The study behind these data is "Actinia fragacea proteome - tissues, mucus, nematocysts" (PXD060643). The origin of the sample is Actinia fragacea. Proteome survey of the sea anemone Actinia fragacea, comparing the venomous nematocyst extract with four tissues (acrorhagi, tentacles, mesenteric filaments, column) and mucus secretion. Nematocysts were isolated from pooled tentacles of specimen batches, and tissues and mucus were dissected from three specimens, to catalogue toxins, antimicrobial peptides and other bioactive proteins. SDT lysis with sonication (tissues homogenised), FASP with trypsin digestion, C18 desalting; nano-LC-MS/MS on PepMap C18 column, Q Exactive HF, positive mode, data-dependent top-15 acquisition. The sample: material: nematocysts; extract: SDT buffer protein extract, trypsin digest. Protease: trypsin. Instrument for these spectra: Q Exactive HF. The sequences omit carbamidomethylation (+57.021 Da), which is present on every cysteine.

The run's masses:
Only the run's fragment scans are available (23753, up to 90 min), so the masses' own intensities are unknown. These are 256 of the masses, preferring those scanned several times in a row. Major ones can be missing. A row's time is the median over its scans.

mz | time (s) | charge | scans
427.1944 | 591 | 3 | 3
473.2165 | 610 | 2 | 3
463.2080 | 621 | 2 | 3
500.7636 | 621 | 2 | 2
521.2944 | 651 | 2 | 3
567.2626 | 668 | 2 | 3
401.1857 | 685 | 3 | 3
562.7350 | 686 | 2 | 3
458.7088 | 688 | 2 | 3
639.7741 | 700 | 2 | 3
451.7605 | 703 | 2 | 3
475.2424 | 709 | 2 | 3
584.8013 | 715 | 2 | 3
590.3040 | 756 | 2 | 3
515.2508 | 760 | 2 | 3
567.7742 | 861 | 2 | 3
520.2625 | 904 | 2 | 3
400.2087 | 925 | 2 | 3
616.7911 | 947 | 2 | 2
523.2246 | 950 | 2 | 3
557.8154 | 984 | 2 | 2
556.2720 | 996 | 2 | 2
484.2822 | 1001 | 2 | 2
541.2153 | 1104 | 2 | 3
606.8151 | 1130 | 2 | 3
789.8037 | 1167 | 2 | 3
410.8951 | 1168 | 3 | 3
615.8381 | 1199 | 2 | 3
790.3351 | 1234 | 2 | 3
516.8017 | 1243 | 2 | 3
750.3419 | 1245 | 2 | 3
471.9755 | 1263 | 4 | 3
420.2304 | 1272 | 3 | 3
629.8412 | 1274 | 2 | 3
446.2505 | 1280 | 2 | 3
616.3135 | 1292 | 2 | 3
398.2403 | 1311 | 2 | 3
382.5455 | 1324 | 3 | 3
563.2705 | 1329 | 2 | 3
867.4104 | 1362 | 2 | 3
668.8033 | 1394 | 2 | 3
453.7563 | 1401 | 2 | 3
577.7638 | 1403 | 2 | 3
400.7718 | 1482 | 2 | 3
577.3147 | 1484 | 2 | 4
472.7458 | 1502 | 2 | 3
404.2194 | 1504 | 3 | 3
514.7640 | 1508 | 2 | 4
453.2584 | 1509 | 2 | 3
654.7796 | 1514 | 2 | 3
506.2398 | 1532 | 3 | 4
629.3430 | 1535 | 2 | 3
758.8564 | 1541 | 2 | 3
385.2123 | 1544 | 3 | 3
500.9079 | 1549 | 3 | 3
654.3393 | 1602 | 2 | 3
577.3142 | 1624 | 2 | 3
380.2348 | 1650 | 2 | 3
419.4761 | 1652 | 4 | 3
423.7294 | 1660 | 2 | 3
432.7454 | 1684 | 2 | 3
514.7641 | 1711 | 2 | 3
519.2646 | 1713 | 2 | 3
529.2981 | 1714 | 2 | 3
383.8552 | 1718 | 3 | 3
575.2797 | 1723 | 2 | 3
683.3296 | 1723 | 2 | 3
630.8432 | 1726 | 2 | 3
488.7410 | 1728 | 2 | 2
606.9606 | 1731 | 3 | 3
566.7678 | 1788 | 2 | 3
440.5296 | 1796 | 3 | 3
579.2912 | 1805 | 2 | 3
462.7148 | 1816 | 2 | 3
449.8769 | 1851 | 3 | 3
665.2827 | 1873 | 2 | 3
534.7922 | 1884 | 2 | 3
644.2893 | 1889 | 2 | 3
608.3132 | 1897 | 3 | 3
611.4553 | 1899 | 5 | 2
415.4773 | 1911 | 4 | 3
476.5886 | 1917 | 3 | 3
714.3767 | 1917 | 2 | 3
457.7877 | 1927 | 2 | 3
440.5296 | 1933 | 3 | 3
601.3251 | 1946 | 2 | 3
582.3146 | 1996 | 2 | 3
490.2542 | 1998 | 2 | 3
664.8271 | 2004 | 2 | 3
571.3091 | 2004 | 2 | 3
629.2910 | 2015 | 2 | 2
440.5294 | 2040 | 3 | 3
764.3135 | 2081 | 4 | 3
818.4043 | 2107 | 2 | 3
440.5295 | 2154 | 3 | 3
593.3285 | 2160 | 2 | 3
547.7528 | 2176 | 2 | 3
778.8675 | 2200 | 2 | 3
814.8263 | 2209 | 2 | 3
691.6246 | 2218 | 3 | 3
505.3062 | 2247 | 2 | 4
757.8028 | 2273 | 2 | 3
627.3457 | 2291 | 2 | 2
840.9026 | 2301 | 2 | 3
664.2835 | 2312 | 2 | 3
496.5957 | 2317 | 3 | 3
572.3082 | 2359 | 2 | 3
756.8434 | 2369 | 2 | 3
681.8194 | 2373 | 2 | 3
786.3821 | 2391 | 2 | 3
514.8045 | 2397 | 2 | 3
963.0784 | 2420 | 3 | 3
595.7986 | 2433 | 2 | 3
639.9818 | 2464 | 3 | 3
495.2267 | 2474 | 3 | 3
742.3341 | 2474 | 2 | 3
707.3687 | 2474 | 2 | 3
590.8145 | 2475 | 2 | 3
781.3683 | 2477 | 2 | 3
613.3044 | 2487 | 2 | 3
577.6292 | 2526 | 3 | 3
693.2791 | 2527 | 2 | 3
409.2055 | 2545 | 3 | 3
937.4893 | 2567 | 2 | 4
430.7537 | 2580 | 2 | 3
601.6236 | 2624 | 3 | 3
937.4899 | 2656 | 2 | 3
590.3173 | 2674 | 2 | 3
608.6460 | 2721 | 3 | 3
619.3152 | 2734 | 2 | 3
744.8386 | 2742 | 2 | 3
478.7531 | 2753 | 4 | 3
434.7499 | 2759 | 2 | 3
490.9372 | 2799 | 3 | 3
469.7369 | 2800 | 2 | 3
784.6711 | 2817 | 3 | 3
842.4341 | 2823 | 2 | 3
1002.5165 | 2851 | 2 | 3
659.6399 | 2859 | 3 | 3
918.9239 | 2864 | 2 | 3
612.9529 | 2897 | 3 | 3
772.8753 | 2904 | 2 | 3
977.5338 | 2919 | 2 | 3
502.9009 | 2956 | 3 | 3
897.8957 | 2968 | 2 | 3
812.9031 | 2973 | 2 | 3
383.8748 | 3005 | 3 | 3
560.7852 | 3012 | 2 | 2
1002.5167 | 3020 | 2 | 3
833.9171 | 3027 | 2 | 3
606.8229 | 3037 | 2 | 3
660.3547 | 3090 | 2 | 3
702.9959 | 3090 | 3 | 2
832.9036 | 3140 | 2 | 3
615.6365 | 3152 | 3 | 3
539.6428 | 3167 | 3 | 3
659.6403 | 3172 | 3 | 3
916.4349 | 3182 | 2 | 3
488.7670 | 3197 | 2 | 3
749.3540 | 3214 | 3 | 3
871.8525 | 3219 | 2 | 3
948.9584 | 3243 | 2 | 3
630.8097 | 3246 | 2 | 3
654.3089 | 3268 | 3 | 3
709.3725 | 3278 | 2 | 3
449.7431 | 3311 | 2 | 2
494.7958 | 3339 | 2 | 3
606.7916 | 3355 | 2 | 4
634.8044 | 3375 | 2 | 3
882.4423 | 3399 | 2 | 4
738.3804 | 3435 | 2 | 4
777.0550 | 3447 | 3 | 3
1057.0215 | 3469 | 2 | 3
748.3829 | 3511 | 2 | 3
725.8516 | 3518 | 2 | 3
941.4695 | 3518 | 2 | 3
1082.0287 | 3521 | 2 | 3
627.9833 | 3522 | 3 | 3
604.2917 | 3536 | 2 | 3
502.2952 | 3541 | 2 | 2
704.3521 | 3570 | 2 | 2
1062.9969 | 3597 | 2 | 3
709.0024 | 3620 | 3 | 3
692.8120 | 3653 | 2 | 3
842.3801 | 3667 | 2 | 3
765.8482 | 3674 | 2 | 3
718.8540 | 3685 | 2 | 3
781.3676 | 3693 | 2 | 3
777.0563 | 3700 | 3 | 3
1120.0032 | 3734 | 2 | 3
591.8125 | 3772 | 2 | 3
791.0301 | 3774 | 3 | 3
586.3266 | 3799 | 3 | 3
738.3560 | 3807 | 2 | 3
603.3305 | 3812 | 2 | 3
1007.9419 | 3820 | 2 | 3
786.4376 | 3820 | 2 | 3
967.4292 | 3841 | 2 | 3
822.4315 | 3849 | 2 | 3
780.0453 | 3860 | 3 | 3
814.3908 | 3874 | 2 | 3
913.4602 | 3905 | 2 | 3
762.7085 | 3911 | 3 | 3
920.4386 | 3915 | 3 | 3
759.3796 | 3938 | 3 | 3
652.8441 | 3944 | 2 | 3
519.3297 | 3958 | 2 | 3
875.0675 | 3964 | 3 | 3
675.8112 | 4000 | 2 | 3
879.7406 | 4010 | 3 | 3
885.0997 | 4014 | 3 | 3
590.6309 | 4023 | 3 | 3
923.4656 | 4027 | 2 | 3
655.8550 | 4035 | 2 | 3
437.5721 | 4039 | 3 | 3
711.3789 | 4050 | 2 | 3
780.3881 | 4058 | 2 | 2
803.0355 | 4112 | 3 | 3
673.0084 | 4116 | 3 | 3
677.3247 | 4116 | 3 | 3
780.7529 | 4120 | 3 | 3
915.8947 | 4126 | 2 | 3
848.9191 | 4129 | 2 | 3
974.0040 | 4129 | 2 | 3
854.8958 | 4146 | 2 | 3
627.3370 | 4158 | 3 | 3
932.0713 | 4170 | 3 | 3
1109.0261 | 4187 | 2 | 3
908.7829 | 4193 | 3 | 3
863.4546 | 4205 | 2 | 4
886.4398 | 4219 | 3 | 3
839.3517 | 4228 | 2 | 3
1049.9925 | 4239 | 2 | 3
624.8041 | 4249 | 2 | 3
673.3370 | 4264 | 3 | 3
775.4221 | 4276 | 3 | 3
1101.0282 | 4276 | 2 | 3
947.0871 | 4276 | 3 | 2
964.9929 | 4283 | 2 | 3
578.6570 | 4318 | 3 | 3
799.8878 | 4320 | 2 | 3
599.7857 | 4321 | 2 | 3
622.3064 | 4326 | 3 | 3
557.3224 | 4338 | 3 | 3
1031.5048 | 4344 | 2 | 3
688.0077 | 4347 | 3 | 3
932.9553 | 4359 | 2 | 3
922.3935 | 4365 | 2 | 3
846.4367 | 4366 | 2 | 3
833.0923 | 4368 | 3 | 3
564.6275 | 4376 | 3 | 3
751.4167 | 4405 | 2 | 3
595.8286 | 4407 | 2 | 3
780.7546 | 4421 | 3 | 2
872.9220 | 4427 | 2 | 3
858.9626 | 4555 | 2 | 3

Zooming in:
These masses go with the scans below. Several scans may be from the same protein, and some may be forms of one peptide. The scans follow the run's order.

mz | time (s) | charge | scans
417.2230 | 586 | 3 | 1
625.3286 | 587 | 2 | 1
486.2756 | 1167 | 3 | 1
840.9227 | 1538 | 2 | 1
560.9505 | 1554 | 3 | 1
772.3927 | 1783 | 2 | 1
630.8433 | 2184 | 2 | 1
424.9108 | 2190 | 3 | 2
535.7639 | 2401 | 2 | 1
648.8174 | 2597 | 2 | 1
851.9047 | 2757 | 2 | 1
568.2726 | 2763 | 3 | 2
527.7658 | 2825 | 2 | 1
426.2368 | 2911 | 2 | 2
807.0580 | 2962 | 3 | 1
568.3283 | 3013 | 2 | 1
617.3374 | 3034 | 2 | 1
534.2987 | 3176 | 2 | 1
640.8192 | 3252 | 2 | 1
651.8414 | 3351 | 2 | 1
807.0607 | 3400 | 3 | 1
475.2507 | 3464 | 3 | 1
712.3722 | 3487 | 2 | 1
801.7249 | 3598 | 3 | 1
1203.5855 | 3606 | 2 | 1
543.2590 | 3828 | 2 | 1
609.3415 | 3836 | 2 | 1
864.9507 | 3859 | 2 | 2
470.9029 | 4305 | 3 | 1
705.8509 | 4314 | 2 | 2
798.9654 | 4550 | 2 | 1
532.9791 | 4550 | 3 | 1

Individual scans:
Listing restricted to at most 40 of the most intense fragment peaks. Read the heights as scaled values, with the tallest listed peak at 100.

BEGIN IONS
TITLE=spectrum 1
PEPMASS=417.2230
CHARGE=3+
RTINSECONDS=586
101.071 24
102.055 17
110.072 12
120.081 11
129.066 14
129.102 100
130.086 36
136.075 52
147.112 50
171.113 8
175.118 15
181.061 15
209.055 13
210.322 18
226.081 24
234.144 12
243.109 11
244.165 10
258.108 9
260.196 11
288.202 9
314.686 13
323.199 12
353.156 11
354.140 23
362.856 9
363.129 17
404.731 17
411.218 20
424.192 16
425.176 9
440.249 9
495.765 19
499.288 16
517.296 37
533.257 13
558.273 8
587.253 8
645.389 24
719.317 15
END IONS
Plausible peptides: {"QNQAYKEQIK": "99%"}
Source protein: Vitellogenin-1-like isoform X1 (LOC116292966, A0A6P8HU09, Actinia tenebrosa)
Identified fragments: [(129.102, "y1-H2O"), (136.075, "immonium Y"), (147.112, "y1"), (517.296, "y4"), (130.086, "y1-NH3"), (101.071, "a1"), (226.081, "b2-NH3"), (645.389, "y5"), (354.140, "b3-NH3"), (411.218, "precursor-H2O+++"), (495.765, "y8-NH3++"), (102.055, "immonium E"), (404.731, "y6++"), (499.288, "y4-H2O"), (424.192, "b4-H2O"), (314.686, "y5-NH3++"), (323.199, "y5++"), (243.109, "b2"), (260.196, "y2"), (353.156, "b3-H2O"), (440.249, "y7++"), (425.176, "b4-NH3"), (258.108, "internal-EQ"), (587.253, "b5-H2O")]

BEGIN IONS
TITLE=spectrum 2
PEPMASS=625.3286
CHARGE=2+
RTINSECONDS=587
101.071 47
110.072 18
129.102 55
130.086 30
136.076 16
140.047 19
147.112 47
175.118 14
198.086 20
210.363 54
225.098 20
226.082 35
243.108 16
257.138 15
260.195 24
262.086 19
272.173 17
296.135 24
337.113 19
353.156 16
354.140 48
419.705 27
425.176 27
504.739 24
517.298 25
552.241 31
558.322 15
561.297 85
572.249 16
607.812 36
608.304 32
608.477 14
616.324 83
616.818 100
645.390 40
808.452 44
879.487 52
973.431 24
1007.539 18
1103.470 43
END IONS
Same neutral mass as scan 1, at another charge and at about the same time. The peaks in common include scan 1's b2, y1, y2, y4 and y5.
Plausible peptides: {"QNQAYKEQIK": "99%"}
Source protein: Vitellogenin-1-like isoform X1 (LOC116292966, A0A6P8HU09, Actinia tenebrosa)
Identified fragments: [(616.818, "precursor-NH3++"), (561.297, "y9++"), (616.324, "precursor-H2O++"), (129.102, "y1-H2O"), (879.487, "y7"), (354.140, "b3-NH3"), (147.112, "y1"), (101.071, "a1"), (808.452, "y6"), (645.390, "y5"), (226.082, "b2-NH3"), (130.086, "y1-NH3"), (425.176, "b4-NH3"), (517.298, "y4"), (973.431, "b8-NH3"), (260.195, "y2"), (225.098, "b2-H2O"), (1007.539, "y8"), (243.108, "b2"), (136.076, "immonium Y"), (353.156, "b3-H2O")]

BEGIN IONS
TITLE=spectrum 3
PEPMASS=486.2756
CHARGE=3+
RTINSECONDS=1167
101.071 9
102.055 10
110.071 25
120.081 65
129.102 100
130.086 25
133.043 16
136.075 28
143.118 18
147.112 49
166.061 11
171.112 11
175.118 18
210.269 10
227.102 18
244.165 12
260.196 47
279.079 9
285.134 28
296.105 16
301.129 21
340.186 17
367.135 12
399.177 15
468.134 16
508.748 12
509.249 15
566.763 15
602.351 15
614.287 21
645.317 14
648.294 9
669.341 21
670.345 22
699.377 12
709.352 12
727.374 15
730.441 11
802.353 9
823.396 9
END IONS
Plausible peptides: {"REEAQIKLENVK": "90%"}
Source protein: Vitellogenin-1-like isoform X1 (LOC116292966, A0A6P8HU09, Actinia tenebrosa)
Identified fragments: [(129.102, "y1-H2O"), (147.112, "y1"), (130.086, "y1-NH3"), (614.287, "b5"), (602.351, "y5"), (727.374, "b6"), (699.377, "a6"), (709.352, "b6-H2O"), (730.441, "y6"), (102.055, "immonium E"), (101.071, "immonium Q")]

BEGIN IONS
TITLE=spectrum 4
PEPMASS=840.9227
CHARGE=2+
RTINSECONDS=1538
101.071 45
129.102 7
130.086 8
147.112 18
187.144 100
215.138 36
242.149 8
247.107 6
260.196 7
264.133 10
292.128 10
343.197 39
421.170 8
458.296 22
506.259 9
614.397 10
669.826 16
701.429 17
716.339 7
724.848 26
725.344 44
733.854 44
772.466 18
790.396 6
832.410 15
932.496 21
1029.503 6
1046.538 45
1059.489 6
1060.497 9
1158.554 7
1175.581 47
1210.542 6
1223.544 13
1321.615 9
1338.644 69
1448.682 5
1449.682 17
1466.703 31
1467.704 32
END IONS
Plausible peptides: {"TIQYENCASRPTIK": "99%"}
Source protein: Vitellogenin-1-like isoform X1 (LOC116292966, A0A6P8HU09, Actinia tenebrosa)
Identified fragments: [(187.144, "a2"), (1338.644, "y11"), (1175.581, "y10"), (101.071, "immonium Q"), (1046.538, "y9"), (725.344, "y12-NH3++"), (733.854, "y12++"), (343.197, "b3"), (215.138, "b2"), (1467.704, "y12 iso1"), (1466.703, "y12"), (724.848, "y12-H2O++"), (458.296, "y4"), (932.496, "y8"), (772.466, "y7"), (147.112, "y1"), (1449.682, "y12-NH3"), (701.429, "y6"), (669.826, "y11++"), (832.410, "precursor-NH3++"), (1223.544, "b10"), (292.128, "internal-QY"), (264.133, "internal-QY-CO"), (614.397, "y5"), (506.259, "b4"), (1321.615, "y11-NH3"), (130.086, "y1-NH3"), (242.149, "internal-IQ"), (421.170, "internal-QYE"), (129.102, "y1-H2O"), (260.196, "y2"), (1158.554, "y10-NH3"), (790.396, "y13++"), (1029.503, "y9-NH3"), (1448.682, "y12-H2O")]

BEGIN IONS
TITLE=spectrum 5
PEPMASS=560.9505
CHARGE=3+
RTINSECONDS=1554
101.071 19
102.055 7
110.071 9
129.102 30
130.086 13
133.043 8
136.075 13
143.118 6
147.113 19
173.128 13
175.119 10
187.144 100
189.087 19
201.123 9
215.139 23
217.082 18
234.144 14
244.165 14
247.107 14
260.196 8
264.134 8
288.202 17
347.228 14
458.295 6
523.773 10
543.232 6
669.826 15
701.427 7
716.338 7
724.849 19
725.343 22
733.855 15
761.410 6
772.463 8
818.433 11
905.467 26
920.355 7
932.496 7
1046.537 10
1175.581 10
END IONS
Same neutral mass as scan 4, in a different charge state and at about the same time. The peaks in common include scan 4's y4, y6, y7, y8, y9, y10, y11++ and y12++.
Plausible peptides: {"TIQYENCASRPTIK": "99%"}
Source protein: Vitellogenin-1-like isoform X1 (LOC116292966, A0A6P8HU09, Actinia tenebrosa)
Identified fragments: [(187.144, "a2"), (129.102, "y1-H2O"), (215.139, "b2"), (725.343, "y12-NH3++"), (147.113, "y1"), (724.849, "y12-H2O++"), (101.071, "immonium Q"), (733.855, "y12++"), (669.826, "y11++"), (130.086, "y1-NH3"), (136.075, "immonium Y"), (523.773, "y9++"), (1175.581, "y10"), (1046.537, "y9"), (260.196, "y2"), (772.463, "y7"), (133.043, "immonium C(cam)"), (102.055, "immonium E"), (701.427, "y6"), (932.496, "y8"), (458.295, "y4")]

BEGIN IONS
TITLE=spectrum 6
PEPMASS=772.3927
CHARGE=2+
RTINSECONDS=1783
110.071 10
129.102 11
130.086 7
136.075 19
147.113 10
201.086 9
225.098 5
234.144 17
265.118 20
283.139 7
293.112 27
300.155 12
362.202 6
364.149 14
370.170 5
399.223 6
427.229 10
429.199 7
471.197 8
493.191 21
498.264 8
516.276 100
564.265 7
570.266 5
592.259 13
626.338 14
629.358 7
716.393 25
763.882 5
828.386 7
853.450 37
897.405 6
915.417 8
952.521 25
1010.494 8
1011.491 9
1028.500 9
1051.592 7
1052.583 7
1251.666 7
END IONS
Plausible peptides: {"YEAEVVHSIPGGASK": "99%"}
Source protein: Vitellogenin-1-like isoform X1 (LOC116292966, A0A6P8HU09, Actinia tenebrosa)
Identified fragments: [(516.276, "y6"), (853.450, "y9"), (293.112, "b2"), (716.393, "y8"), (952.521, "y10"), (493.191, "b4"), (265.118, "a2"), (136.075, "immonium Y"), (234.144, "y2"), (364.149, "b3"), (626.338, "y13++"), (592.259, "b5"), (300.155, "internal-AEV"), (129.102, "y1-H2O"), (147.113, "y1"), (110.071, "immonium H"), (427.229, "y9++"), (201.086, "internal-EA"), (1011.491, "b9-H2O iso1"), (1028.500, "b9"), (915.417, "b8"), (498.264, "y6-H2O"), (1010.494, "b9-H2O"), (1051.592, "y11"), (564.265, "a5"), (130.086, "y1-NH3"), (828.386, "b7"), (1251.666, "y13"), (629.358, "y7"), (429.199, "internal-EAEV"), (283.139, "internal-PGGA"), (362.202, "y4"), (897.405, "b8-H2O"), (399.223, "internal-AEVV"), (763.882, "precursor-NH3++"), (370.170, "internal-PGGAS"), (225.098, "internal-HS")]

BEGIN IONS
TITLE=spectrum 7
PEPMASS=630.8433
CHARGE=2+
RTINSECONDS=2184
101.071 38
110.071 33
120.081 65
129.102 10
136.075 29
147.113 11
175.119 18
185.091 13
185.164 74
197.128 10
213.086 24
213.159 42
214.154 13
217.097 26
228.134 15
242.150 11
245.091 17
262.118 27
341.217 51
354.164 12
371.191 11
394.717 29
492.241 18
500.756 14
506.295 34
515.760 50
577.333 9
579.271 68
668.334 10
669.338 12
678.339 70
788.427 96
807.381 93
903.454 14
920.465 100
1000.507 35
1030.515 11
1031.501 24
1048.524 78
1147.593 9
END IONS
Plausible peptides: {"IVQLEVSTSER": "99%"}
Source protein: Vitellogenin-1-like isoform X1 (LOC116292966, A0A6P8HU09, Actinia tenebrosa)
Identified fragments: [(920.465, "y8"), (807.381, "y7"), (1048.524, "y9"), (185.164, "a2"), (678.339, "y6"), (579.271, "y5"), (341.217, "b3"), (515.760, "y9-H2O++"), (213.159, "b2"), (101.071, "immonium Q"), (1031.501, "y9-NH3"), (492.241, "y4"), (175.119, "y1"), (228.134, "internal-VQ"), (214.154, "internal-QL-CO"), (371.191, "internal-QLE"), (1030.515, "y9-H2O"), (242.150, "internal-QL"), (1147.593, "y10")]

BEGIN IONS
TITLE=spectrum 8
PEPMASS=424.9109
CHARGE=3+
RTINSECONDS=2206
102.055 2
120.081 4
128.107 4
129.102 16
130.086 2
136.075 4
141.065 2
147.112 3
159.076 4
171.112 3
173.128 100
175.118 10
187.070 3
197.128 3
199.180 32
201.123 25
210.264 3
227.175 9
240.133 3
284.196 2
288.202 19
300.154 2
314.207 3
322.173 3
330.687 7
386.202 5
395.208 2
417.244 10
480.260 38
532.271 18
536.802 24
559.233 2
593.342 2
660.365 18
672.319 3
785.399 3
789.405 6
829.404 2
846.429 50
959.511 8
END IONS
Plausible peptides: {"SLLLGEKDEIR": "99%"}
Source protein: Vitellogenin-1-like isoform X1 (LOC116292966, A0A6P8HU09, Actinia tenebrosa)
Identified fragments: [(173.128, "a2"), (846.429, "y7"), (480.260, "y8++"), (199.180, "internal-LL-CO"), (201.123, "b2"), (536.802, "y9++"), (288.202, "y2"), (532.271, "y4"), (660.365, "y5"), (175.118, "y1"), (417.244, "y3"), (227.175, "internal-LL"), (959.511, "y8"), (330.687, "y5++"), (789.405, "y6"), (386.202, "y6-H2O++"), (159.076, "internal-GE-CO"), (171.112, "internal-LG"), (314.207, "b3"), (187.070, "internal-GE"), (322.173, "y5-NH3++"), (395.208, "y6++"), (102.055, "immonium E"), (284.196, "internal-LLG"), (593.342, "y10++"), (829.404, "y7-NH3"), (300.154, "internal-LGE")]

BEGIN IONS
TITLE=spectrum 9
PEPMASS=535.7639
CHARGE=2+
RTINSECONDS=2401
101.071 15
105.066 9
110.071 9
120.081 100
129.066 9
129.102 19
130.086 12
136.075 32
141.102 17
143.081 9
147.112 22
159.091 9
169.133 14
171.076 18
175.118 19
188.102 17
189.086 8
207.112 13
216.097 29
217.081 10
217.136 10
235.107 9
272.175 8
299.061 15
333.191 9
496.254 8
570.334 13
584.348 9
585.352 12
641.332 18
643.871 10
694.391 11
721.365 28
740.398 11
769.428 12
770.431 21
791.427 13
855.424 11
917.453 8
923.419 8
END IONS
Plausible peptides: {"NTDVSM(ox)FIK": "99%"}
Source protein: Vitellogenin-1-like isoform X1 (LOC116292966, A0A6P8HU09, Actinia tenebrosa)
Identified fragments: [(120.081, "immonium F"), (216.097, "b2"), (147.112, "y1"), (129.102, "y1-H2O"), (641.332, "y5"), (188.102, "a2"), (791.427, "y7-CH4SO"), (130.086, "y1-NH3"), (740.398, "y6"), (855.424, "y7")]

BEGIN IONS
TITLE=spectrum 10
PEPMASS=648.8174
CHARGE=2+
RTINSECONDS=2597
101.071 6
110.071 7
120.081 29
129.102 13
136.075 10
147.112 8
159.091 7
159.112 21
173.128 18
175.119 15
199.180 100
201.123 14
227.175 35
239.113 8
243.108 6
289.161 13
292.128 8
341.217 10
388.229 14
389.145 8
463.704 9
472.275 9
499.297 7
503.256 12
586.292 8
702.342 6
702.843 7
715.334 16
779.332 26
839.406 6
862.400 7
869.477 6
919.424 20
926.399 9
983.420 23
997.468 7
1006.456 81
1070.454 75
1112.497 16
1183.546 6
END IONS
Plausible peptides: {"LLSGFEM(ox)DVNR": "99%"}
Source protein: Vitellogenin-1-like isoform X1 (LOC116292966, A0A6P8HU09, Actinia tenebrosa)
Identified fragments: [(199.180, "a2"), (1006.456, "y9-CH4SO"), (1070.454, "y9"), (227.175, "b2"), (120.081, "immonium F"), (779.332, "y6"), (983.420, "y8"), (919.424, "y8-CH4SO"), (173.128, "internal-LS-CO"), (715.334, "y6-CH4SO"), (175.119, "y1"), (388.229, "y3"), (201.123, "internal-LS"), (289.161, "y2"), (503.256, "y4"), (926.399, "y7"), (463.704, "y7++"), (586.292, "y5-CH4SO"), (292.128, "internal-SGF"), (862.400, "y7-CH4SO"), (1183.546, "y10")]

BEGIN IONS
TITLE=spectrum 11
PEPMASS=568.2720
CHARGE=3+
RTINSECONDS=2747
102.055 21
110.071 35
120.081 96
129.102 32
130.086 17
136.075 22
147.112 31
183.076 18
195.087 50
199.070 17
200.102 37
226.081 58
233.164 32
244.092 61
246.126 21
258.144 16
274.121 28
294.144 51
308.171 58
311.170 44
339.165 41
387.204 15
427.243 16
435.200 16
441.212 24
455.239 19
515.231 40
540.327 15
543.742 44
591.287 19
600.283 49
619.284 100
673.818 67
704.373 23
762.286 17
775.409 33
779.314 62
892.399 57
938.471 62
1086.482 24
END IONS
Plausible peptides: {"ENIFLGHLCPSCQK": "99%"}
Source protein: Vitellogenin-1-like isoform X1 (LOC116292966, A0A6P8HU09, Actinia tenebrosa)
Identified fragments: [(619.284, "y5"), (120.081, "immonium F"), (673.818, "y11++"), (779.314, "y6"), (244.092, "b2"), (308.171, "internal-LGH"), (226.081, "b2-H2O"), (892.399, "y7"), (195.087, "internal-GH"), (600.283, "y10++"), (543.742, "y9++"), (339.165, "b3-H2O"), (515.231, "y8++"), (110.071, "immonium H"), (129.102, "y1-H2O"), (147.112, "y1"), (274.121, "internal-LC"), (1086.482, "y9"), (102.055, "a1"), (246.126, "internal-LC-CO"), (591.287, "b10++"), (455.239, "internal-FLGH"), (762.286, "y6-NH3"), (130.086, "y1-NH3"), (258.144, "y2-NH3"), (435.200, "y3")]

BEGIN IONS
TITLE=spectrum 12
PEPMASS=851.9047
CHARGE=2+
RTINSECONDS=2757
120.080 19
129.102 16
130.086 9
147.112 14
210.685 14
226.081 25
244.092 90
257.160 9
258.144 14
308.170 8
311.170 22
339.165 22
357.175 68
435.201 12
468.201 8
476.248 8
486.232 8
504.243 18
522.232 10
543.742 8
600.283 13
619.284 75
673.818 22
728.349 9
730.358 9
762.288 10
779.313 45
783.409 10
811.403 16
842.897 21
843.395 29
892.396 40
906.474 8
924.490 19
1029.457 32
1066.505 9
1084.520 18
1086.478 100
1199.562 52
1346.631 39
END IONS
Same neutral mass as scan 11, in a different charge state and at about the same time. The peaks in common include scan 11's y3, y5, y6, y7, y9, y9++, y10++ and y11++.
Plausible peptides: {"ENIFLGHLCPSCQK": "99%"}
Source protein: Vitellogenin-1-like isoform X1 (LOC116292966, A0A6P8HU09, Actinia tenebrosa)
Identified fragments: [(1086.478, "y9"), (244.092, "b2"), (619.284, "y5"), (357.175, "b3"), (1199.562, "y10"), (779.313, "y6"), (892.396, "y7"), (1346.631, "y11"), (1029.457, "y8"), (843.395, "precursor-NH3++"), (226.081, "b2-H2O"), (339.165, "b3-H2O"), (673.818, "y11++"), (842.897, "precursor-H2O++"), (924.490, "b8"), (120.080, "immonium F"), (504.243, "b4"), (1084.520, "b9"), (811.403, "b7"), (129.102, "y1-H2O"), (147.112, "y1"), (258.144, "y2-NH3"), (600.283, "y10++"), (435.201, "y3"), (783.409, "a7"), (522.232, "y4"), (762.288, "y6-NH3"), (730.358, "y12++"), (1066.505, "b9-H2O"), (257.160, "y2-H2O"), (130.086, "y1-NH3"), (308.170, "internal-LGH"), (476.248, "a4"), (543.742, "y9++"), (468.201, "internal-GHLC"), (486.232, "b4-H2O"), (906.474, "b8-H2O")]

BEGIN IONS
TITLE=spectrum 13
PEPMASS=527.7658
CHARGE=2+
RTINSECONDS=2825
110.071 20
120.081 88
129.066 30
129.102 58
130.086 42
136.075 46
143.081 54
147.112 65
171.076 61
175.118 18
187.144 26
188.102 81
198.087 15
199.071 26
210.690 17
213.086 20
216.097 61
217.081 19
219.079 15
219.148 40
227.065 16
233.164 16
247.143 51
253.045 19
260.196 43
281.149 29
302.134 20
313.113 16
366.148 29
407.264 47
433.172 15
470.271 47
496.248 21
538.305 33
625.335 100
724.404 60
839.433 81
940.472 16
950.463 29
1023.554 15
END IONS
Relative to scan 9, the neutral mass is about 16.00 Da lighter. Shared peaks include scan 9's b2 and y1. Shifted by that mass: scan 9's y5 to 625.335, y6 to 724.404, y7 to 839.433.
Plausible peptides: {"NTDVSMFIK": "99%"}
Source protein: Vitellogenin-1-like isoform X1 (LOC116292966, A0A6P8HU09, Actinia tenebrosa)
Identified fragments: [(625.335, "y5"), (120.081, "immonium F"), (188.102, "a2"), (839.433, "y7"), (147.112, "y1"), (216.097, "b2"), (724.404, "y6"), (129.102, "y1-H2O"), (407.264, "y3"), (260.196, "y2"), (130.086, "y1-NH3"), (538.305, "y4"), (366.148, "internal-SMF"), (199.071, "b2-NH3"), (302.134, "internal-DVS"), (217.081, "internal-TD"), (313.113, "b3-H2O"), (940.472, "y8"), (198.087, "b2-H2O"), (219.079, "internal-SM"), (433.172, "internal-DVSM")]

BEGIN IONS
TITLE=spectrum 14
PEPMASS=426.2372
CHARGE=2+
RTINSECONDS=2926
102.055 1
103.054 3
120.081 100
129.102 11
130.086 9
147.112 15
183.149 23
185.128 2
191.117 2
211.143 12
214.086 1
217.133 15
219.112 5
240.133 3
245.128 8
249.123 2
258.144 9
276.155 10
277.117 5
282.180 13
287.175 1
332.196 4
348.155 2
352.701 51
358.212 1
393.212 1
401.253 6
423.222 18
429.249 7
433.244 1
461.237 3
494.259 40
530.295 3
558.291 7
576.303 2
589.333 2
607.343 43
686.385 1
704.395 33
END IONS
Plausible peptides: {"FPLAFEK": "99%"}
Source protein: Vitellogenin-1-like isoform X1 (LOC116292966, A0A6P8HU09, Actinia tenebrosa)
Identified fragments: [(120.081, "immonium F"), (352.701, "y6++"), (607.343, "y5"), (494.259, "y4"), (704.395, "y6"), (183.149, "internal-PL-CO"), (423.222, "y3"), (147.112, "y1"), (217.133, "a2"), (282.180, "internal-PLA"), (211.143, "internal-PL"), (129.102, "y1-H2O"), (276.155, "y2"), (130.086, "y1-NH3"), (258.144, "y2-H2O"), (245.128, "b2"), (429.249, "b4"), (558.291, "internal-PLAFE"), (401.253, "a4"), (219.112, "internal-AF"), (277.117, "internal-FE"), (332.196, "internal-LAF"), (461.237, "internal-LAFE"), (191.117, "internal-AF-CO"), (185.128, "internal-LA"), (348.155, "internal-AFE"), (249.123, "internal-FE-CO"), (589.333, "y5-H2O"), (358.212, "b3"), (102.055, "immonium E"), (686.385, "y6-H2O")]

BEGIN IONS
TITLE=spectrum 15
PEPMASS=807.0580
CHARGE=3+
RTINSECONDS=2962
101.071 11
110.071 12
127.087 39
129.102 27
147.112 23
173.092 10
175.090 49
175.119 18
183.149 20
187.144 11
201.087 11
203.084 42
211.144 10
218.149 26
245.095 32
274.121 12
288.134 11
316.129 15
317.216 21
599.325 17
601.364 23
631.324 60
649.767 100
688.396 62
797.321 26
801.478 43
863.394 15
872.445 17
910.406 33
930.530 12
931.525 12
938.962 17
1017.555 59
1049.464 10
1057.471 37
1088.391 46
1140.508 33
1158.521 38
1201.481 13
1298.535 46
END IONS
Plausible peptides: {"AMAEE(me)QHVFTPM(ox)SELSGQVVAK": "30%", "AMAE(me)EQHVFTPM(ox)SELSGQVVAK": "30%", "AMAEE(me)QHVFTP(ox)MSELSGQVVAK": "10%"}
Source protein: Vitellogenin-1-like isoform X1 (LOC116292966, A0A6P8HU09, Actinia tenebrosa), if the peptide is right
Identified fragments, taking the likeliest candidate: [(688.396, "y7"), (631.324, "y12++"), (1017.555, "y10"), (175.090, "a2"), (801.478, "y8"), (203.084, "b2"), (1158.521, "b10"), (1057.471, "b9"), (1140.508, "b10-H2O"), (910.406, "b8"), (245.095, "internal-PM(ox)"), (129.102, "y1-H2O"), (218.149, "y2"), (147.112, "y1"), (601.364, "y6"), (317.216, "y3"), (599.325, "y12-CH4SO++"), (274.121, "b3"), (110.071, "immonium H"), (931.525, "y9 iso1"), (930.530, "y9"), (201.087, "internal-AE"), (101.071, "immonium Q"), (173.092, "internal-AE-CO")]

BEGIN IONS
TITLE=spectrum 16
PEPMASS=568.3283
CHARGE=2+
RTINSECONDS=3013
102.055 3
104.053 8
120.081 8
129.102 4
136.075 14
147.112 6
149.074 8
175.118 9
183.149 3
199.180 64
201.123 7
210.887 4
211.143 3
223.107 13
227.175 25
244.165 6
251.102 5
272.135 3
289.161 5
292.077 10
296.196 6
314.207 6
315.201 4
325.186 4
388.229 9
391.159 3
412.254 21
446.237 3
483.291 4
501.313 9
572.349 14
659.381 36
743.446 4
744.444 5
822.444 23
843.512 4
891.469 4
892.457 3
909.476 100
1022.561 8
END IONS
Plausible peptides: {"LLSYSALVNR": "99%"}
Source protein: Vitellogenin-1-like isoform X1 (LOC116292966, A0A6P8HU09, Actinia tenebrosa)
Identified fragments: [(909.476, "y8"), (199.180, "a2"), (659.381, "y6"), (227.175, "b2"), (822.444, "y7"), (136.075, "immonium Y"), (572.349, "y5"), (223.107, "internal-SY-CO"), (501.313, "y4"), (175.118, "y1"), (388.229, "y3"), (1022.561, "y9"), (201.123, "internal-LS"), (314.207, "b3"), (296.196, "b3-H2O"), (251.102, "internal-SY"), (289.161, "y2"), (891.469, "y8-H2O"), (272.135, "y2-NH3"), (892.457, "y8-NH3"), (446.237, "y8-H2O++")]

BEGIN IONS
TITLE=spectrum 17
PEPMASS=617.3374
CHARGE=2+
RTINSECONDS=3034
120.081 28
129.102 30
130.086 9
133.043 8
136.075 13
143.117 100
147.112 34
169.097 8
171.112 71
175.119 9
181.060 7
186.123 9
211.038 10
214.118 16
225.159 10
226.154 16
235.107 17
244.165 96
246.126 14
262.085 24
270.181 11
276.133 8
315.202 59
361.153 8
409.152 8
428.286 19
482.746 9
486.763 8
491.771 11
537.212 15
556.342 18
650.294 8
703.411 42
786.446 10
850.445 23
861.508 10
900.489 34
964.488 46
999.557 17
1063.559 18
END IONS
Plausible peptides: {"GIVNM(ox)FQIAPK": "99%"}
Source protein: Vitellogenin-1-like isoform X1 (LOC116292966, A0A6P8HU09, Actinia tenebrosa)
Identified fragments: [(143.117, "a2"), (244.165, "y2"), (171.112, "b2"), (315.202, "y3"), (964.488, "y8"), (703.411, "y6"), (900.489, "y8-CH4SO"), (147.112, "y1"), (129.102, "y1-H2O"), (120.081, "immonium F"), (262.085, "internal-NM(ox)"), (850.445, "y7"), (428.286, "y4"), (556.342, "y5"), (1063.559, "y9"), (999.557, "y9-CH4SO"), (226.154, "y2-H2O"), (214.118, "internal-VN"), (537.212, "internal-NM(ox)FQ"), (270.181, "b3"), (786.446, "y7-CH4SO"), (482.746, "y8++"), (186.123, "internal-VN-CO"), (130.086, "y1-NH3"), (276.133, "internal-FQ"), (409.152, "internal-NM(ox)F"), (169.097, "internal-AP"), (361.153, "internal-VNM(ox)")]

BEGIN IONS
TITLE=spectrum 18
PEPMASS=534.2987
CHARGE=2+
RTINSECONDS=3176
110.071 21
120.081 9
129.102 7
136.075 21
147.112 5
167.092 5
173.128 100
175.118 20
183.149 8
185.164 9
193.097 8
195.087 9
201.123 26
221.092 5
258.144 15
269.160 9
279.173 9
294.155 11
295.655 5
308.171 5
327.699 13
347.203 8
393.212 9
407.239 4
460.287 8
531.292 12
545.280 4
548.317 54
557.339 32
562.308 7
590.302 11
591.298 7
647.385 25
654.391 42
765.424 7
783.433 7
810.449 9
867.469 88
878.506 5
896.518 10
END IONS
Plausible peptides: {"SLGYVPYLR": "99%"}
Source protein: Vitellogenin-1-like isoform X1 (LOC116292966, A0A6P8HU09, Actinia tenebrosa)
Identified fragments: [(173.128, "a2"), (867.469, "y7"), (548.317, "y4"), (201.123, "b2"), (647.385, "y5"), (136.075, "immonium Y"), (175.118, "y1"), (258.144, "b3"), (531.292, "y4-NH3"), (810.449, "y6"), (193.097, "internal-GY-CO"), (221.092, "internal-GY")]

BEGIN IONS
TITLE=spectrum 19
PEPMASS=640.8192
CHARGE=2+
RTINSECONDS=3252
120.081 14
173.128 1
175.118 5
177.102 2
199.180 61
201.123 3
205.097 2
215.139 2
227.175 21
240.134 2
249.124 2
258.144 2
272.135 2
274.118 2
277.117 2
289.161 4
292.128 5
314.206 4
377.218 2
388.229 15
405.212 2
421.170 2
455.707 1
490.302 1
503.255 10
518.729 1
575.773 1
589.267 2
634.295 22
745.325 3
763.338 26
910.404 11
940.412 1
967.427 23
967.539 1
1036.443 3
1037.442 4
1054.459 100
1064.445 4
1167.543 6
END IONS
Against scan 10, the neutral mass is about 16.00 Da lighter. The peaks in common include that scan's b2, y1, y2, y3 and y4. Shifted by that mass, divided by the ion's charge: that scan's y6 to 763.338, y7 to 910.404, y7++ to 455.707, y8 to 967.427, y9 to 1054.459.
Plausible peptides: {"LLSGFEMDVNR": "99%"}
Source protein: Vitellogenin-1-like isoform X1 (LOC116292966, A0A6P8HU09, Actinia tenebrosa)
Identified fragments: [(1054.459, "y9"), (199.180, "a2"), (763.338, "y6"), (967.427, "y8"), (634.295, "y5"), (227.175, "b2"), (388.229, "y3"), (120.081, "immonium F"), (910.404, "y7"), (503.255, "y4"), (1167.543, "y10"), (175.118, "y1"), (292.128, "internal-SGF"), (314.206, "b3"), (289.161, "y2"), (1037.442, "y9-H2O iso1"), (201.123, "internal-LS"), (1036.443, "y9-H2O"), (745.325, "y6-H2O"), (421.170, "internal-SGFE"), (277.117, "internal-FE"), (274.118, "internal-SGF-H2O"), (272.135, "y2-NH3"), (205.097, "internal-GF"), (405.212, "internal-LSGF"), (249.124, "internal-FE-CO"), (177.102, "internal-GF-CO"), (258.144, "internal-LSG"), (240.134, "internal-LSG-H2O"), (518.729, "y9-H2O++"), (455.707, "y7++"), (173.128, "internal-LS-CO")]

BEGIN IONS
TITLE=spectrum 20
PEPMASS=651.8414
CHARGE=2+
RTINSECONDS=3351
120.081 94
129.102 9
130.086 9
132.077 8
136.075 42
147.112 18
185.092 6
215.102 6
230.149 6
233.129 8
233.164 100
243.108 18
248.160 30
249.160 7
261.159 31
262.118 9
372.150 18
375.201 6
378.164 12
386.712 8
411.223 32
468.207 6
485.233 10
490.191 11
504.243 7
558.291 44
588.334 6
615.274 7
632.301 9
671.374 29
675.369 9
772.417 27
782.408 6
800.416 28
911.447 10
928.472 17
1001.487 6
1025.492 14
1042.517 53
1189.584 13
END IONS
Plausible peptides: {"LFNQEIFYTK": "99%"}
Source protein: Vitellogenin-1-like isoform X1 (LOC116292966, A0A6P8HU09, Actinia tenebrosa)
Identified fragments: [(233.164, "a2"), (120.081, "immonium F"), (1042.517, "y8"), (558.291, "y4"), (136.075, "immonium Y"), (411.223, "y3"), (261.159, "b2"), (248.160, "y2"), (671.374, "y5"), (800.416, "y6"), (372.150, "internal-NQE"), (243.108, "internal-NQ"), (147.112, "y1"), (928.472, "y7"), (1025.492, "y8-NH3"), (1189.584, "y9"), (485.233, "internal-NQEI"), (911.447, "y7-NH3"), (262.118, "internal-FN"), (129.102, "y1-H2O"), (632.301, "b5"), (130.086, "y1-NH3"), (615.274, "b5-NH3"), (375.201, "b3"), (782.408, "y6-H2O"), (230.149, "y2-H2O")]

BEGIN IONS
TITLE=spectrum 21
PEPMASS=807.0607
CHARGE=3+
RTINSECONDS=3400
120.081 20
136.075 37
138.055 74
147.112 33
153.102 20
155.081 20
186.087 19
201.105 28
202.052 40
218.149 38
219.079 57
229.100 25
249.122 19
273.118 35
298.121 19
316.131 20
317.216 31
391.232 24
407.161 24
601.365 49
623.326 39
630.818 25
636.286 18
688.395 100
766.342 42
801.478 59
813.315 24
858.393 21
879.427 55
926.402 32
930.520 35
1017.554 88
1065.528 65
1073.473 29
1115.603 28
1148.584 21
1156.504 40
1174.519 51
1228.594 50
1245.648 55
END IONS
Plausible peptides: none found

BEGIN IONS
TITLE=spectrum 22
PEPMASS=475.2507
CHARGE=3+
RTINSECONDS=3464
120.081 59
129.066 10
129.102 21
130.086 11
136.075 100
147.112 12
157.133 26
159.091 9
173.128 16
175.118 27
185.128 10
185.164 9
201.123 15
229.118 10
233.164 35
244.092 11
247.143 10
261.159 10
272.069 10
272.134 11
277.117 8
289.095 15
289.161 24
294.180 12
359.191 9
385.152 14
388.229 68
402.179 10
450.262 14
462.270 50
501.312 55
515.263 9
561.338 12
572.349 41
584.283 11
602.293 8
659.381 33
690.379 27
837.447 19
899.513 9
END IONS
Compared with scan 16, the neutral mass is about 288.09 Da heavier. Recurring here: scan 16's y1, y2, y3, y4, y5 and y6. Moved by the same mass: that scan's b2 to 515.263 (b4 here), b3 to 602.293 (b5 here).
Plausible peptides: {"QCLLSYSALVNR": "99%"}
Source protein: Vitellogenin-1-like isoform X1 (LOC116292966, A0A6P8HU09, Actinia tenebrosa)
Identified fragments: [(136.075, "immonium Y"), (388.229, "y3"), (501.312, "y4"), (572.349, "y5"), (659.381, "y6"), (175.118, "y1"), (157.133, "internal-AL-CO"), (289.161, "y2"), (173.128, "internal-LS-CO"), (201.123, "internal-LS"), (289.095, "b2"), (385.152, "b3-NH3"), (272.134, "y2-NH3"), (584.283, "b5-H2O"), (272.069, "b2-NH3"), (402.179, "b3"), (185.128, "internal-AL"), (515.263, "b4"), (602.293, "b5")]

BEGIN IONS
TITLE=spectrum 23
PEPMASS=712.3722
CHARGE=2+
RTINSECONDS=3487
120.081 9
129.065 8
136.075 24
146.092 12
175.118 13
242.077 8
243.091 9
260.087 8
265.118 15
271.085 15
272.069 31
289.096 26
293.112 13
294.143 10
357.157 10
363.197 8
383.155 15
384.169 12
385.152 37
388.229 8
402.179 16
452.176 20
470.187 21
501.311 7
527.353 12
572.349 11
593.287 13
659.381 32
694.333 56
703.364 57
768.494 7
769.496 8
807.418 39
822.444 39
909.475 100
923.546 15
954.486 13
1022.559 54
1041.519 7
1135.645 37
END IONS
The same neutral mass as scan 22, at another charge and at about the same time. Recurring here: scan 22's b2, b3, y1, y3, y4, y5 and y6.
Plausible peptides: {"QCLLSYSALVNR": "99%"}
Source protein: Vitellogenin-1-like isoform X1 (LOC116292966, A0A6P8HU09, Actinia tenebrosa)
Identified fragments: [(909.475, "y8"), (703.364, "precursor-H2O++"), (1022.559, "y9"), (822.444, "y7"), (1135.645, "y10"), (385.152, "b3-NH3"), (659.381, "y6"), (272.069, "b2-NH3"), (289.096, "b2"), (136.075, "immonium Y"), (402.179, "b3"), (271.085, "b2-H2O"), (175.118, "y1"), (384.169, "b3-H2O"), (572.349, "y5"), (388.229, "y3"), (501.311, "y4")]

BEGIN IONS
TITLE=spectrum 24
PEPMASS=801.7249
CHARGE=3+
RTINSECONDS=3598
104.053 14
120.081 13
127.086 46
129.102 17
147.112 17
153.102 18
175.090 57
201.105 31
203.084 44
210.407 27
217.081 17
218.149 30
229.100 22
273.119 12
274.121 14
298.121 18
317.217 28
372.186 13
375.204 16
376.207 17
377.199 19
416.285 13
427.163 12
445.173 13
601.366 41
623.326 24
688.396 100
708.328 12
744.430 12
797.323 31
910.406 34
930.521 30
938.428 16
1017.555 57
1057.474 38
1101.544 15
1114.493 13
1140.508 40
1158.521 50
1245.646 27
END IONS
Plausible peptides: {"AMAEE(me)QHVFTPMSELSGQVVAK": "35%", "AMAE(me)EQHVFTPMSELSGQVVAK": "35%"}
Source protein: Vitellogenin-1-like isoform X1 (LOC116292966, A0A6P8HU09, Actinia tenebrosa), if the peptide is right
Identified fragments, taking the likeliest candidate: [(688.396, "y7"), (1017.555, "y10"), (175.090, "a2"), (1158.521, "b10"), (203.084, "b2"), (601.366, "y6"), (1140.508, "b10-H2O"), (1057.474, "b9"), (910.406, "b8"), (201.105, "internal-PM-CO"), (218.149, "y2"), (930.521, "y9"), (317.217, "y3"), (1245.646, "y12"), (623.326, "y12++"), (229.100, "internal-PM"), (129.102, "y1-H2O"), (147.112, "y1"), (217.081, "internal-SE"), (104.053, "immonium M"), (274.121, "b3"), (120.081, "immonium F"), (372.186, "internal-SGQV"), (416.285, "y4"), (445.173, "internal-PMSE"), (273.119, "internal-SGQ")]

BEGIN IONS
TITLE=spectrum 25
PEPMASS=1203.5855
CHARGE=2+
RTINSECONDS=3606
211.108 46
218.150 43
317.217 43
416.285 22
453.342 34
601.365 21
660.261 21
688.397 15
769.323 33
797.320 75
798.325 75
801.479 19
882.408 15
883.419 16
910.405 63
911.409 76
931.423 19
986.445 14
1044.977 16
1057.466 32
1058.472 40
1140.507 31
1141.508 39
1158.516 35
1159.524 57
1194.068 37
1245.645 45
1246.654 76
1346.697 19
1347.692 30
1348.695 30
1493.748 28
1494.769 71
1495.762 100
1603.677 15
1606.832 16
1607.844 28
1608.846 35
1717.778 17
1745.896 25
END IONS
Plausible peptides: {"AMAEEQH(ox)VFTPMSELSGQVVAK as its M+1 isotope": "75%", "AMAEEQHVFTPM(ox)SELSGQVVAK as its M+1 isotope": "10%"}
Source protein: Vitellogenin-1-like isoform X1 (LOC116292966, A0A6P8HU09, Actinia tenebrosa)
Identified fragments, taking the likeliest candidate: [(1246.654, "y12 iso1"), (1245.645, "y12"), (218.150, "y2"), (317.217, "y3"), (1194.068, "precursor-H2O++"), (1348.695, "y13 iso2"), (1347.692, "y13 iso1"), (1493.748, "y14"), (1745.896, "y16"), (416.285, "y4"), (601.365, "y6"), (660.261, "b6"), (1346.697, "y13"), (801.479, "y8"), (1044.977, "b19++"), (688.397, "y7")]

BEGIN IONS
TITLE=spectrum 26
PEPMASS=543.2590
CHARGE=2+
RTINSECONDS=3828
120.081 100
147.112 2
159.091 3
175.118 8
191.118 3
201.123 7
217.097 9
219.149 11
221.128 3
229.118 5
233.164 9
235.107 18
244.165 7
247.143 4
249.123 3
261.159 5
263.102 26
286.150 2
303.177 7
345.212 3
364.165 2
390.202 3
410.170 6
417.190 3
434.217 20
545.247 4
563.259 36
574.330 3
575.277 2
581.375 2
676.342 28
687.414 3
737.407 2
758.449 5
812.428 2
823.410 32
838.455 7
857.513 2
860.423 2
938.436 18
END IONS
Plausible peptides: {"FDFLEMGAR": "99%"}
Source protein: Vitellogenin-1-like isoform X1 (LOC116292966, A0A6P8HU09, Actinia tenebrosa)
Identified fragments: [(120.081, "immonium F"), (563.259, "y5"), (823.410, "y7"), (676.342, "y6"), (263.102, "b2"), (434.217, "y4"), (938.436, "y8"), (235.107, "a2"), (233.164, "internal-FL-CO"), (175.118, "y1"), (303.177, "y3"), (410.170, "b3"), (261.159, "internal-FL"), (545.247, "y5-H2O"), (417.190, "y4-NH3"), (390.202, "internal-FLE"), (286.150, "y3-NH3")]

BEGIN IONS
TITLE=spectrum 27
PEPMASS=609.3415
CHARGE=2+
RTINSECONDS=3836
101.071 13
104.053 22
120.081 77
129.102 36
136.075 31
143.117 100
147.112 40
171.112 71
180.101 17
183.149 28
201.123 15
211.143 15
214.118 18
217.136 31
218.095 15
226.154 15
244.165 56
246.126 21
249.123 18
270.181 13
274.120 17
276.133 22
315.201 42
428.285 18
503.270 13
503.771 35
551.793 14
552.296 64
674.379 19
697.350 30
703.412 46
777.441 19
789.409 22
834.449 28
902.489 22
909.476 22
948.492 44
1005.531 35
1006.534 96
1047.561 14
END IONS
Against scan 17, the neutral mass is about 15.99 Da lighter. Shared peaks include that scan's b2, b3, y1, y2, y3, y4 and y6. Shifted by that mass: that scan's y7 to 834.449, y8 to 948.492, y9 to 1047.561.
Plausible peptides: {"GIVNMFQIAPK": "99%"}
Source protein: Vitellogenin-1-like isoform X1 (LOC116292966, A0A6P8HU09, Actinia tenebrosa)
Identified fragments: [(143.117, "a2"), (120.081, "immonium F"), (171.112, "b2"), (244.165, "y2"), (703.412, "y6"), (948.492, "y8"), (315.201, "y3"), (147.112, "y1"), (129.102, "y1-H2O"), (834.449, "y7"), (276.133, "internal-FQ"), (104.053, "immonium M"), (428.285, "y4"), (214.118, "internal-VN"), (226.154, "y2-H2O"), (1047.561, "y9"), (270.181, "b3"), (101.071, "immonium Q")]

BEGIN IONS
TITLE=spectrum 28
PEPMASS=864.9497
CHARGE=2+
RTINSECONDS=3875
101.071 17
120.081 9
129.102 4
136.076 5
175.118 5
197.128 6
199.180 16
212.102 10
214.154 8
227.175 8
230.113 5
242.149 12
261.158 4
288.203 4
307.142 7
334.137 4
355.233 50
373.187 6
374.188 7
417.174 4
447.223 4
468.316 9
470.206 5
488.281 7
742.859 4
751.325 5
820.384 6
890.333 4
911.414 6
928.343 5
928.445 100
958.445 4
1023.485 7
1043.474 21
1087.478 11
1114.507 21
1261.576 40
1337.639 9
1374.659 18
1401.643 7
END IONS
Plausible peptides: {"LIQIFADPNNDAELR": "99%"}
Source protein: Vitellogenin-1-like isoform X1 (LOC116292966, A0A6P8HU09, Actinia tenebrosa)
Identified fragments: [(928.445, "y8"), (355.233, "b3"), (1261.576, "y11"), (1043.474, "y9"), (1114.507, "y10"), (1374.659, "y12"), (101.071, "immonium Q"), (199.180, "a2"), (242.149, "internal-IQ"), (212.102, "internal-PN"), (120.081, "immonium F"), (468.316, "b4"), (214.154, "internal-IQ-CO"), (227.175, "b2"), (488.281, "y4"), (911.414, "y8-NH3"), (175.118, "y1"), (288.203, "y2"), (742.859, "y13-H2O++"), (334.137, "internal-FAD"), (447.223, "internal-IFAD"), (261.158, "internal-IF")]

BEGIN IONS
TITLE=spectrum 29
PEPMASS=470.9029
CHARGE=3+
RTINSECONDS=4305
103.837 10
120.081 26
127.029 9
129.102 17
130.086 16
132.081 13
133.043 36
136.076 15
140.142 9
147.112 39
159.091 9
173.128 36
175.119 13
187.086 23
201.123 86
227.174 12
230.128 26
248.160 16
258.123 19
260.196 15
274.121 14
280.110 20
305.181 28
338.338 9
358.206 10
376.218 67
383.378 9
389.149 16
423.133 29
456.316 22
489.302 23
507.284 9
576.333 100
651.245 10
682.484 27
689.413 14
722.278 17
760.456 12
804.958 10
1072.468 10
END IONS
Plausible peptides: {"DLCFDALSLAGTK": "99%"}
Source protein: Vitellogenin-1-like isoform X1 (LOC116292966, A0A6P8HU09, Actinia tenebrosa)
Identified fragments: [(576.333, "y6"), (201.123, "a2"), (376.218, "y4"), (147.112, "y1"), (133.043, "immonium C(cam)"), (423.133, "internal-CFD"), (305.181, "y3"), (120.081, "immonium F"), (489.302, "y5"), (129.102, "y1-H2O"), (722.278, "b6"), (130.086, "y1-NH3"), (389.149, "b3"), (248.160, "y2"), (689.413, "y7"), (274.121, "internal-LC"), (760.456, "y8"), (651.245, "b5"), (358.206, "y4-H2O")]

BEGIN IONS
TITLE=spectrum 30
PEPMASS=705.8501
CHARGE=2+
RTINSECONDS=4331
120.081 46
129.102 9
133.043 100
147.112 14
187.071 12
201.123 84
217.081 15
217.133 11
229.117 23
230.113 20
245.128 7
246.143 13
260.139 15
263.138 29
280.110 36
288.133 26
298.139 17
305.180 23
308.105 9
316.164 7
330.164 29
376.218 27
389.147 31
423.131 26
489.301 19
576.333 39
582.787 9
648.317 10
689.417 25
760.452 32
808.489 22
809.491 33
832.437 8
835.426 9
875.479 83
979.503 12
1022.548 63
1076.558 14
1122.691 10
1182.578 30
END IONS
Same neutral mass as scan 29, in a different charge state and at about the same time. Recurring here: scan 29's b3, y1, y3, y4, y5, y6, y7 and y8.
Plausible peptides: {"DLCFDALSLAGTK": "99%"}
Source protein: Vitellogenin-1-like isoform X1 (LOC116292966, A0A6P8HU09, Actinia tenebrosa)
Identified fragments: [(133.043, "immonium C(cam)"), (201.123, "a2"), (875.479, "y9"), (1022.548, "y10"), (120.081, "immonium F"), (576.333, "y6"), (280.110, "internal-CF-CO"), (760.452, "y8"), (389.147, "b3"), (1182.578, "y11"), (376.218, "y4"), (423.131, "internal-CFD"), (689.417, "y7"), (229.117, "b2"), (305.180, "y3"), (230.113, "internal-AGT"), (489.301, "y5"), (147.112, "y1"), (187.071, "internal-DA"), (308.105, "internal-CF"), (129.102, "y1-H2O"), (582.787, "y11-H2O++")]

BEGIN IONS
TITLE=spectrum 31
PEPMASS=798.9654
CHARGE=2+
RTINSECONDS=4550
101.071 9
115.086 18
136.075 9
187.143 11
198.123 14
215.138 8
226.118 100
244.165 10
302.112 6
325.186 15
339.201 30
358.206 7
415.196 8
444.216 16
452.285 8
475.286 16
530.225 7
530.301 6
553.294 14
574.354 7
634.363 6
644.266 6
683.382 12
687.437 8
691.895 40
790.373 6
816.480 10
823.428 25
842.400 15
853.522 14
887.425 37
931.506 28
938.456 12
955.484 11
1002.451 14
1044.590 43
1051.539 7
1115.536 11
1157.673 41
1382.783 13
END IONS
Plausible peptides: {"ITPQIIDELVSQIK": "99%"}
Source protein: Vitellogenin-1-like isoform X1 (LOC116292966, A0A6P8HU09, Actinia tenebrosa)
Identified fragments: [(1044.590, "y9"), (1157.673, "y10"), (691.895, "y12++"), (339.201, "internal-PQI"), (931.506, "y8"), (475.286, "y4"), (1382.783, "y12"), (683.382, "y12-NH3++"), (187.143, "a2"), (816.480, "y7"), (101.071, "immonium Q"), (452.285, "internal-PQII"), (687.437, "y6"), (215.138, "b2"), (574.354, "y5"), (634.363, "y11-H2O++")]

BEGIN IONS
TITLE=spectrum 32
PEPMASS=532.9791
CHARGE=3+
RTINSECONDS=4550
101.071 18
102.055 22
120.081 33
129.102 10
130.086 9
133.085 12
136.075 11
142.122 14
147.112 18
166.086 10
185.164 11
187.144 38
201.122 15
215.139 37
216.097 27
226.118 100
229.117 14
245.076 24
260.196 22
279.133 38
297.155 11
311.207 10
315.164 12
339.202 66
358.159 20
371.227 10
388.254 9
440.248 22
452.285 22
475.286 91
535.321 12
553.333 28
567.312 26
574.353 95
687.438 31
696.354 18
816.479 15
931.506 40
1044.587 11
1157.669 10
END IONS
The same neutral mass as scan 31, at another charge and at about the same time. Shared peaks include scan 31's b2, y4, y5, y6, y7, y8, y9 and y10.
Plausible peptides: {"ITPQIIDELVSQIK": "99%"}
Source protein: Vitellogenin-1-like isoform X1 (LOC116292966, A0A6P8HU09, Actinia tenebrosa)
Identified fragments: [(226.118, "internal-PQ"), (574.353, "y5"), (475.286, "y4"), (339.202, "internal-PQI"), (931.506, "y8"), (187.144, "a2"), (215.139, "b2"), (687.438, "y6"), (553.333, "b5"), (216.097, "internal-SQ"), (567.312, "internal-PQIID"), (245.076, "internal-DE"), (102.055, "immonium E"), (440.248, "b4"), (452.285, "internal-PQII"), (260.196, "y2"), (358.159, "internal-IDE"), (147.112, "y1"), (696.354, "internal-PQIIDE"), (101.071, "immonium Q"), (201.122, "internal-ID-CO"), (816.479, "y7"), (229.117, "internal-ID"), (535.321, "b5-H2O"), (315.164, "internal-VSQ"), (297.155, "internal-VSQ-H2O"), (1044.587, "y9"), (371.227, "y3-NH3"), (1157.669, "y10"), (129.102, "y1-H2O"), (130.086, "y1-NH3"), (388.254, "y3")]

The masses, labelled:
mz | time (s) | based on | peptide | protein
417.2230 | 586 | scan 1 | QNQAYKEQIK | Vitellogenin-1-like isoform X1 (A0A6P8HU09)
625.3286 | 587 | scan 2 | QNQAYKEQIK | Vitellogenin-1-like isoform X1 (A0A6P8HU09)
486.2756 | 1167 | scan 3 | REEAQIKLENVK | Vitellogenin-1-like isoform X1 (A0A6P8HU09)
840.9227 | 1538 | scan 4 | TIQYENCASRPTIK | Vitellogenin-1-like isoform X1 (A0A6P8HU09)
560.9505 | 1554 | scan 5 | TIQYENCASRPTIK | Vitellogenin-1-like isoform X1 (A0A6P8HU09)
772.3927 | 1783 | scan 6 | YEAEVVHSIPGGASK | Vitellogenin-1-like isoform X1 (A0A6P8HU09)
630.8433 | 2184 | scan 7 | IVQLEVSTSER | Vitellogenin-1-like isoform X1 (A0A6P8HU09)
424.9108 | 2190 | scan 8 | SLLLGEKDEIR | Vitellogenin-1-like isoform X1 (A0A6P8HU09)
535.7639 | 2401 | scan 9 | NTDVSM(ox)FIK | Vitellogenin-1-like isoform X1 (A0A6P8HU09)
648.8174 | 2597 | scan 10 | LLSGFEM(ox)DVNR | Vitellogenin-1-like isoform X1 (A0A6P8HU09)
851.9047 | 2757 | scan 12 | ENIFLGHLCPSCQK | Vitellogenin-1-like isoform X1 (A0A6P8HU09)
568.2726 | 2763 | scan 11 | ENIFLGHLCPSCQK | Vitellogenin-1-like isoform X1 (A0A6P8HU09)
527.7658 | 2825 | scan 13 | NTDVSMFIK | Vitellogenin-1-like isoform X1 (A0A6P8HU09)
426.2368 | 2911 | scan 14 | FPLAFEK | Vitellogenin-1-like isoform X1 (A0A6P8HU09)
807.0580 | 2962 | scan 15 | AMAEE(me)QHVFTPM(ox)SELSGQVVAK (only a guess) | Vitellogenin-1-like isoform X1 (A0A6P8HU09), if the peptide is right
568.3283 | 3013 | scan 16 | LLSYSALVNR | Vitellogenin-1-like isoform X1 (A0A6P8HU09)
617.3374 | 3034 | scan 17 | GIVNM(ox)FQIAPK | Vitellogenin-1-like isoform X1 (A0A6P8HU09)
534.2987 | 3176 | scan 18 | SLGYVPYLR | Vitellogenin-1-like isoform X1 (A0A6P8HU09)
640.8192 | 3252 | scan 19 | LLSGFEMDVNR | Vitellogenin-1-like isoform X1 (A0A6P8HU09)
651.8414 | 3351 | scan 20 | LFNQEIFYTK | Vitellogenin-1-like isoform X1 (A0A6P8HU09)
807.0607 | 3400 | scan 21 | unlabelled | -
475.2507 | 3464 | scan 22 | QCLLSYSALVNR | Vitellogenin-1-like isoform X1 (A0A6P8HU09)
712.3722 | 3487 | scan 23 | QCLLSYSALVNR | Vitellogenin-1-like isoform X1 (A0A6P8HU09)
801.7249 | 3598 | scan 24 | AMAEE(me)QHVFTPMSELSGQVVAK (only a guess) | Vitellogenin-1-like isoform X1 (A0A6P8HU09), if the peptide is right
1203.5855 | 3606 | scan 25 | AMAEEQH(ox)VFTPMSELSGQVVAK as its M+1 isotope (site uncertain) | Vitellogenin-1-like isoform X1 (A0A6P8HU09)
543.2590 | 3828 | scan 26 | FDFLEMGAR | Vitellogenin-1-like isoform X1 (A0A6P8HU09)
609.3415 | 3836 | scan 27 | GIVNMFQIAPK | Vitellogenin-1-like isoform X1 (A0A6P8HU09)
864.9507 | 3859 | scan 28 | LIQIFADPNNDAELR | Vitellogenin-1-like isoform X1 (A0A6P8HU09)
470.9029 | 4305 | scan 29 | DLCFDALSLAGTK | Vitellogenin-1-like isoform X1 (A0A6P8HU09)
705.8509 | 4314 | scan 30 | DLCFDALSLAGTK | Vitellogenin-1-like isoform X1 (A0A6P8HU09)
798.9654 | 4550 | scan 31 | ITPQIIDELVSQIK | Vitellogenin-1-like isoform X1 (A0A6P8HU09)
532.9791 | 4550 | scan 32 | ITPQIIDELVSQIK | Vitellogenin-1-like isoform X1 (A0A6P8HU09)

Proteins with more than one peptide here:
- Scans 1, 2, 3, 4, 5, 6, 7, 8, 9, 10, 11, 12, 13, 14, 16, 17, 18, 19, 20, 22, 23, 25, 26, 27, 28, 29, 30, 31 and 32: 20 peptides of Vitellogenin-1-like isoform X1 (LOC116292966, A0A6P8HU09, Actinia tenebrosa). These scans cover residues 17-23, 31-45, 62-84, 132-142, 197-233, 250-271, 311-320, 395-407, 465-476, 568-582, 675-685, 710-718 and 809-852 of its 1458 residues. Scans 15 and 24 may belong here too.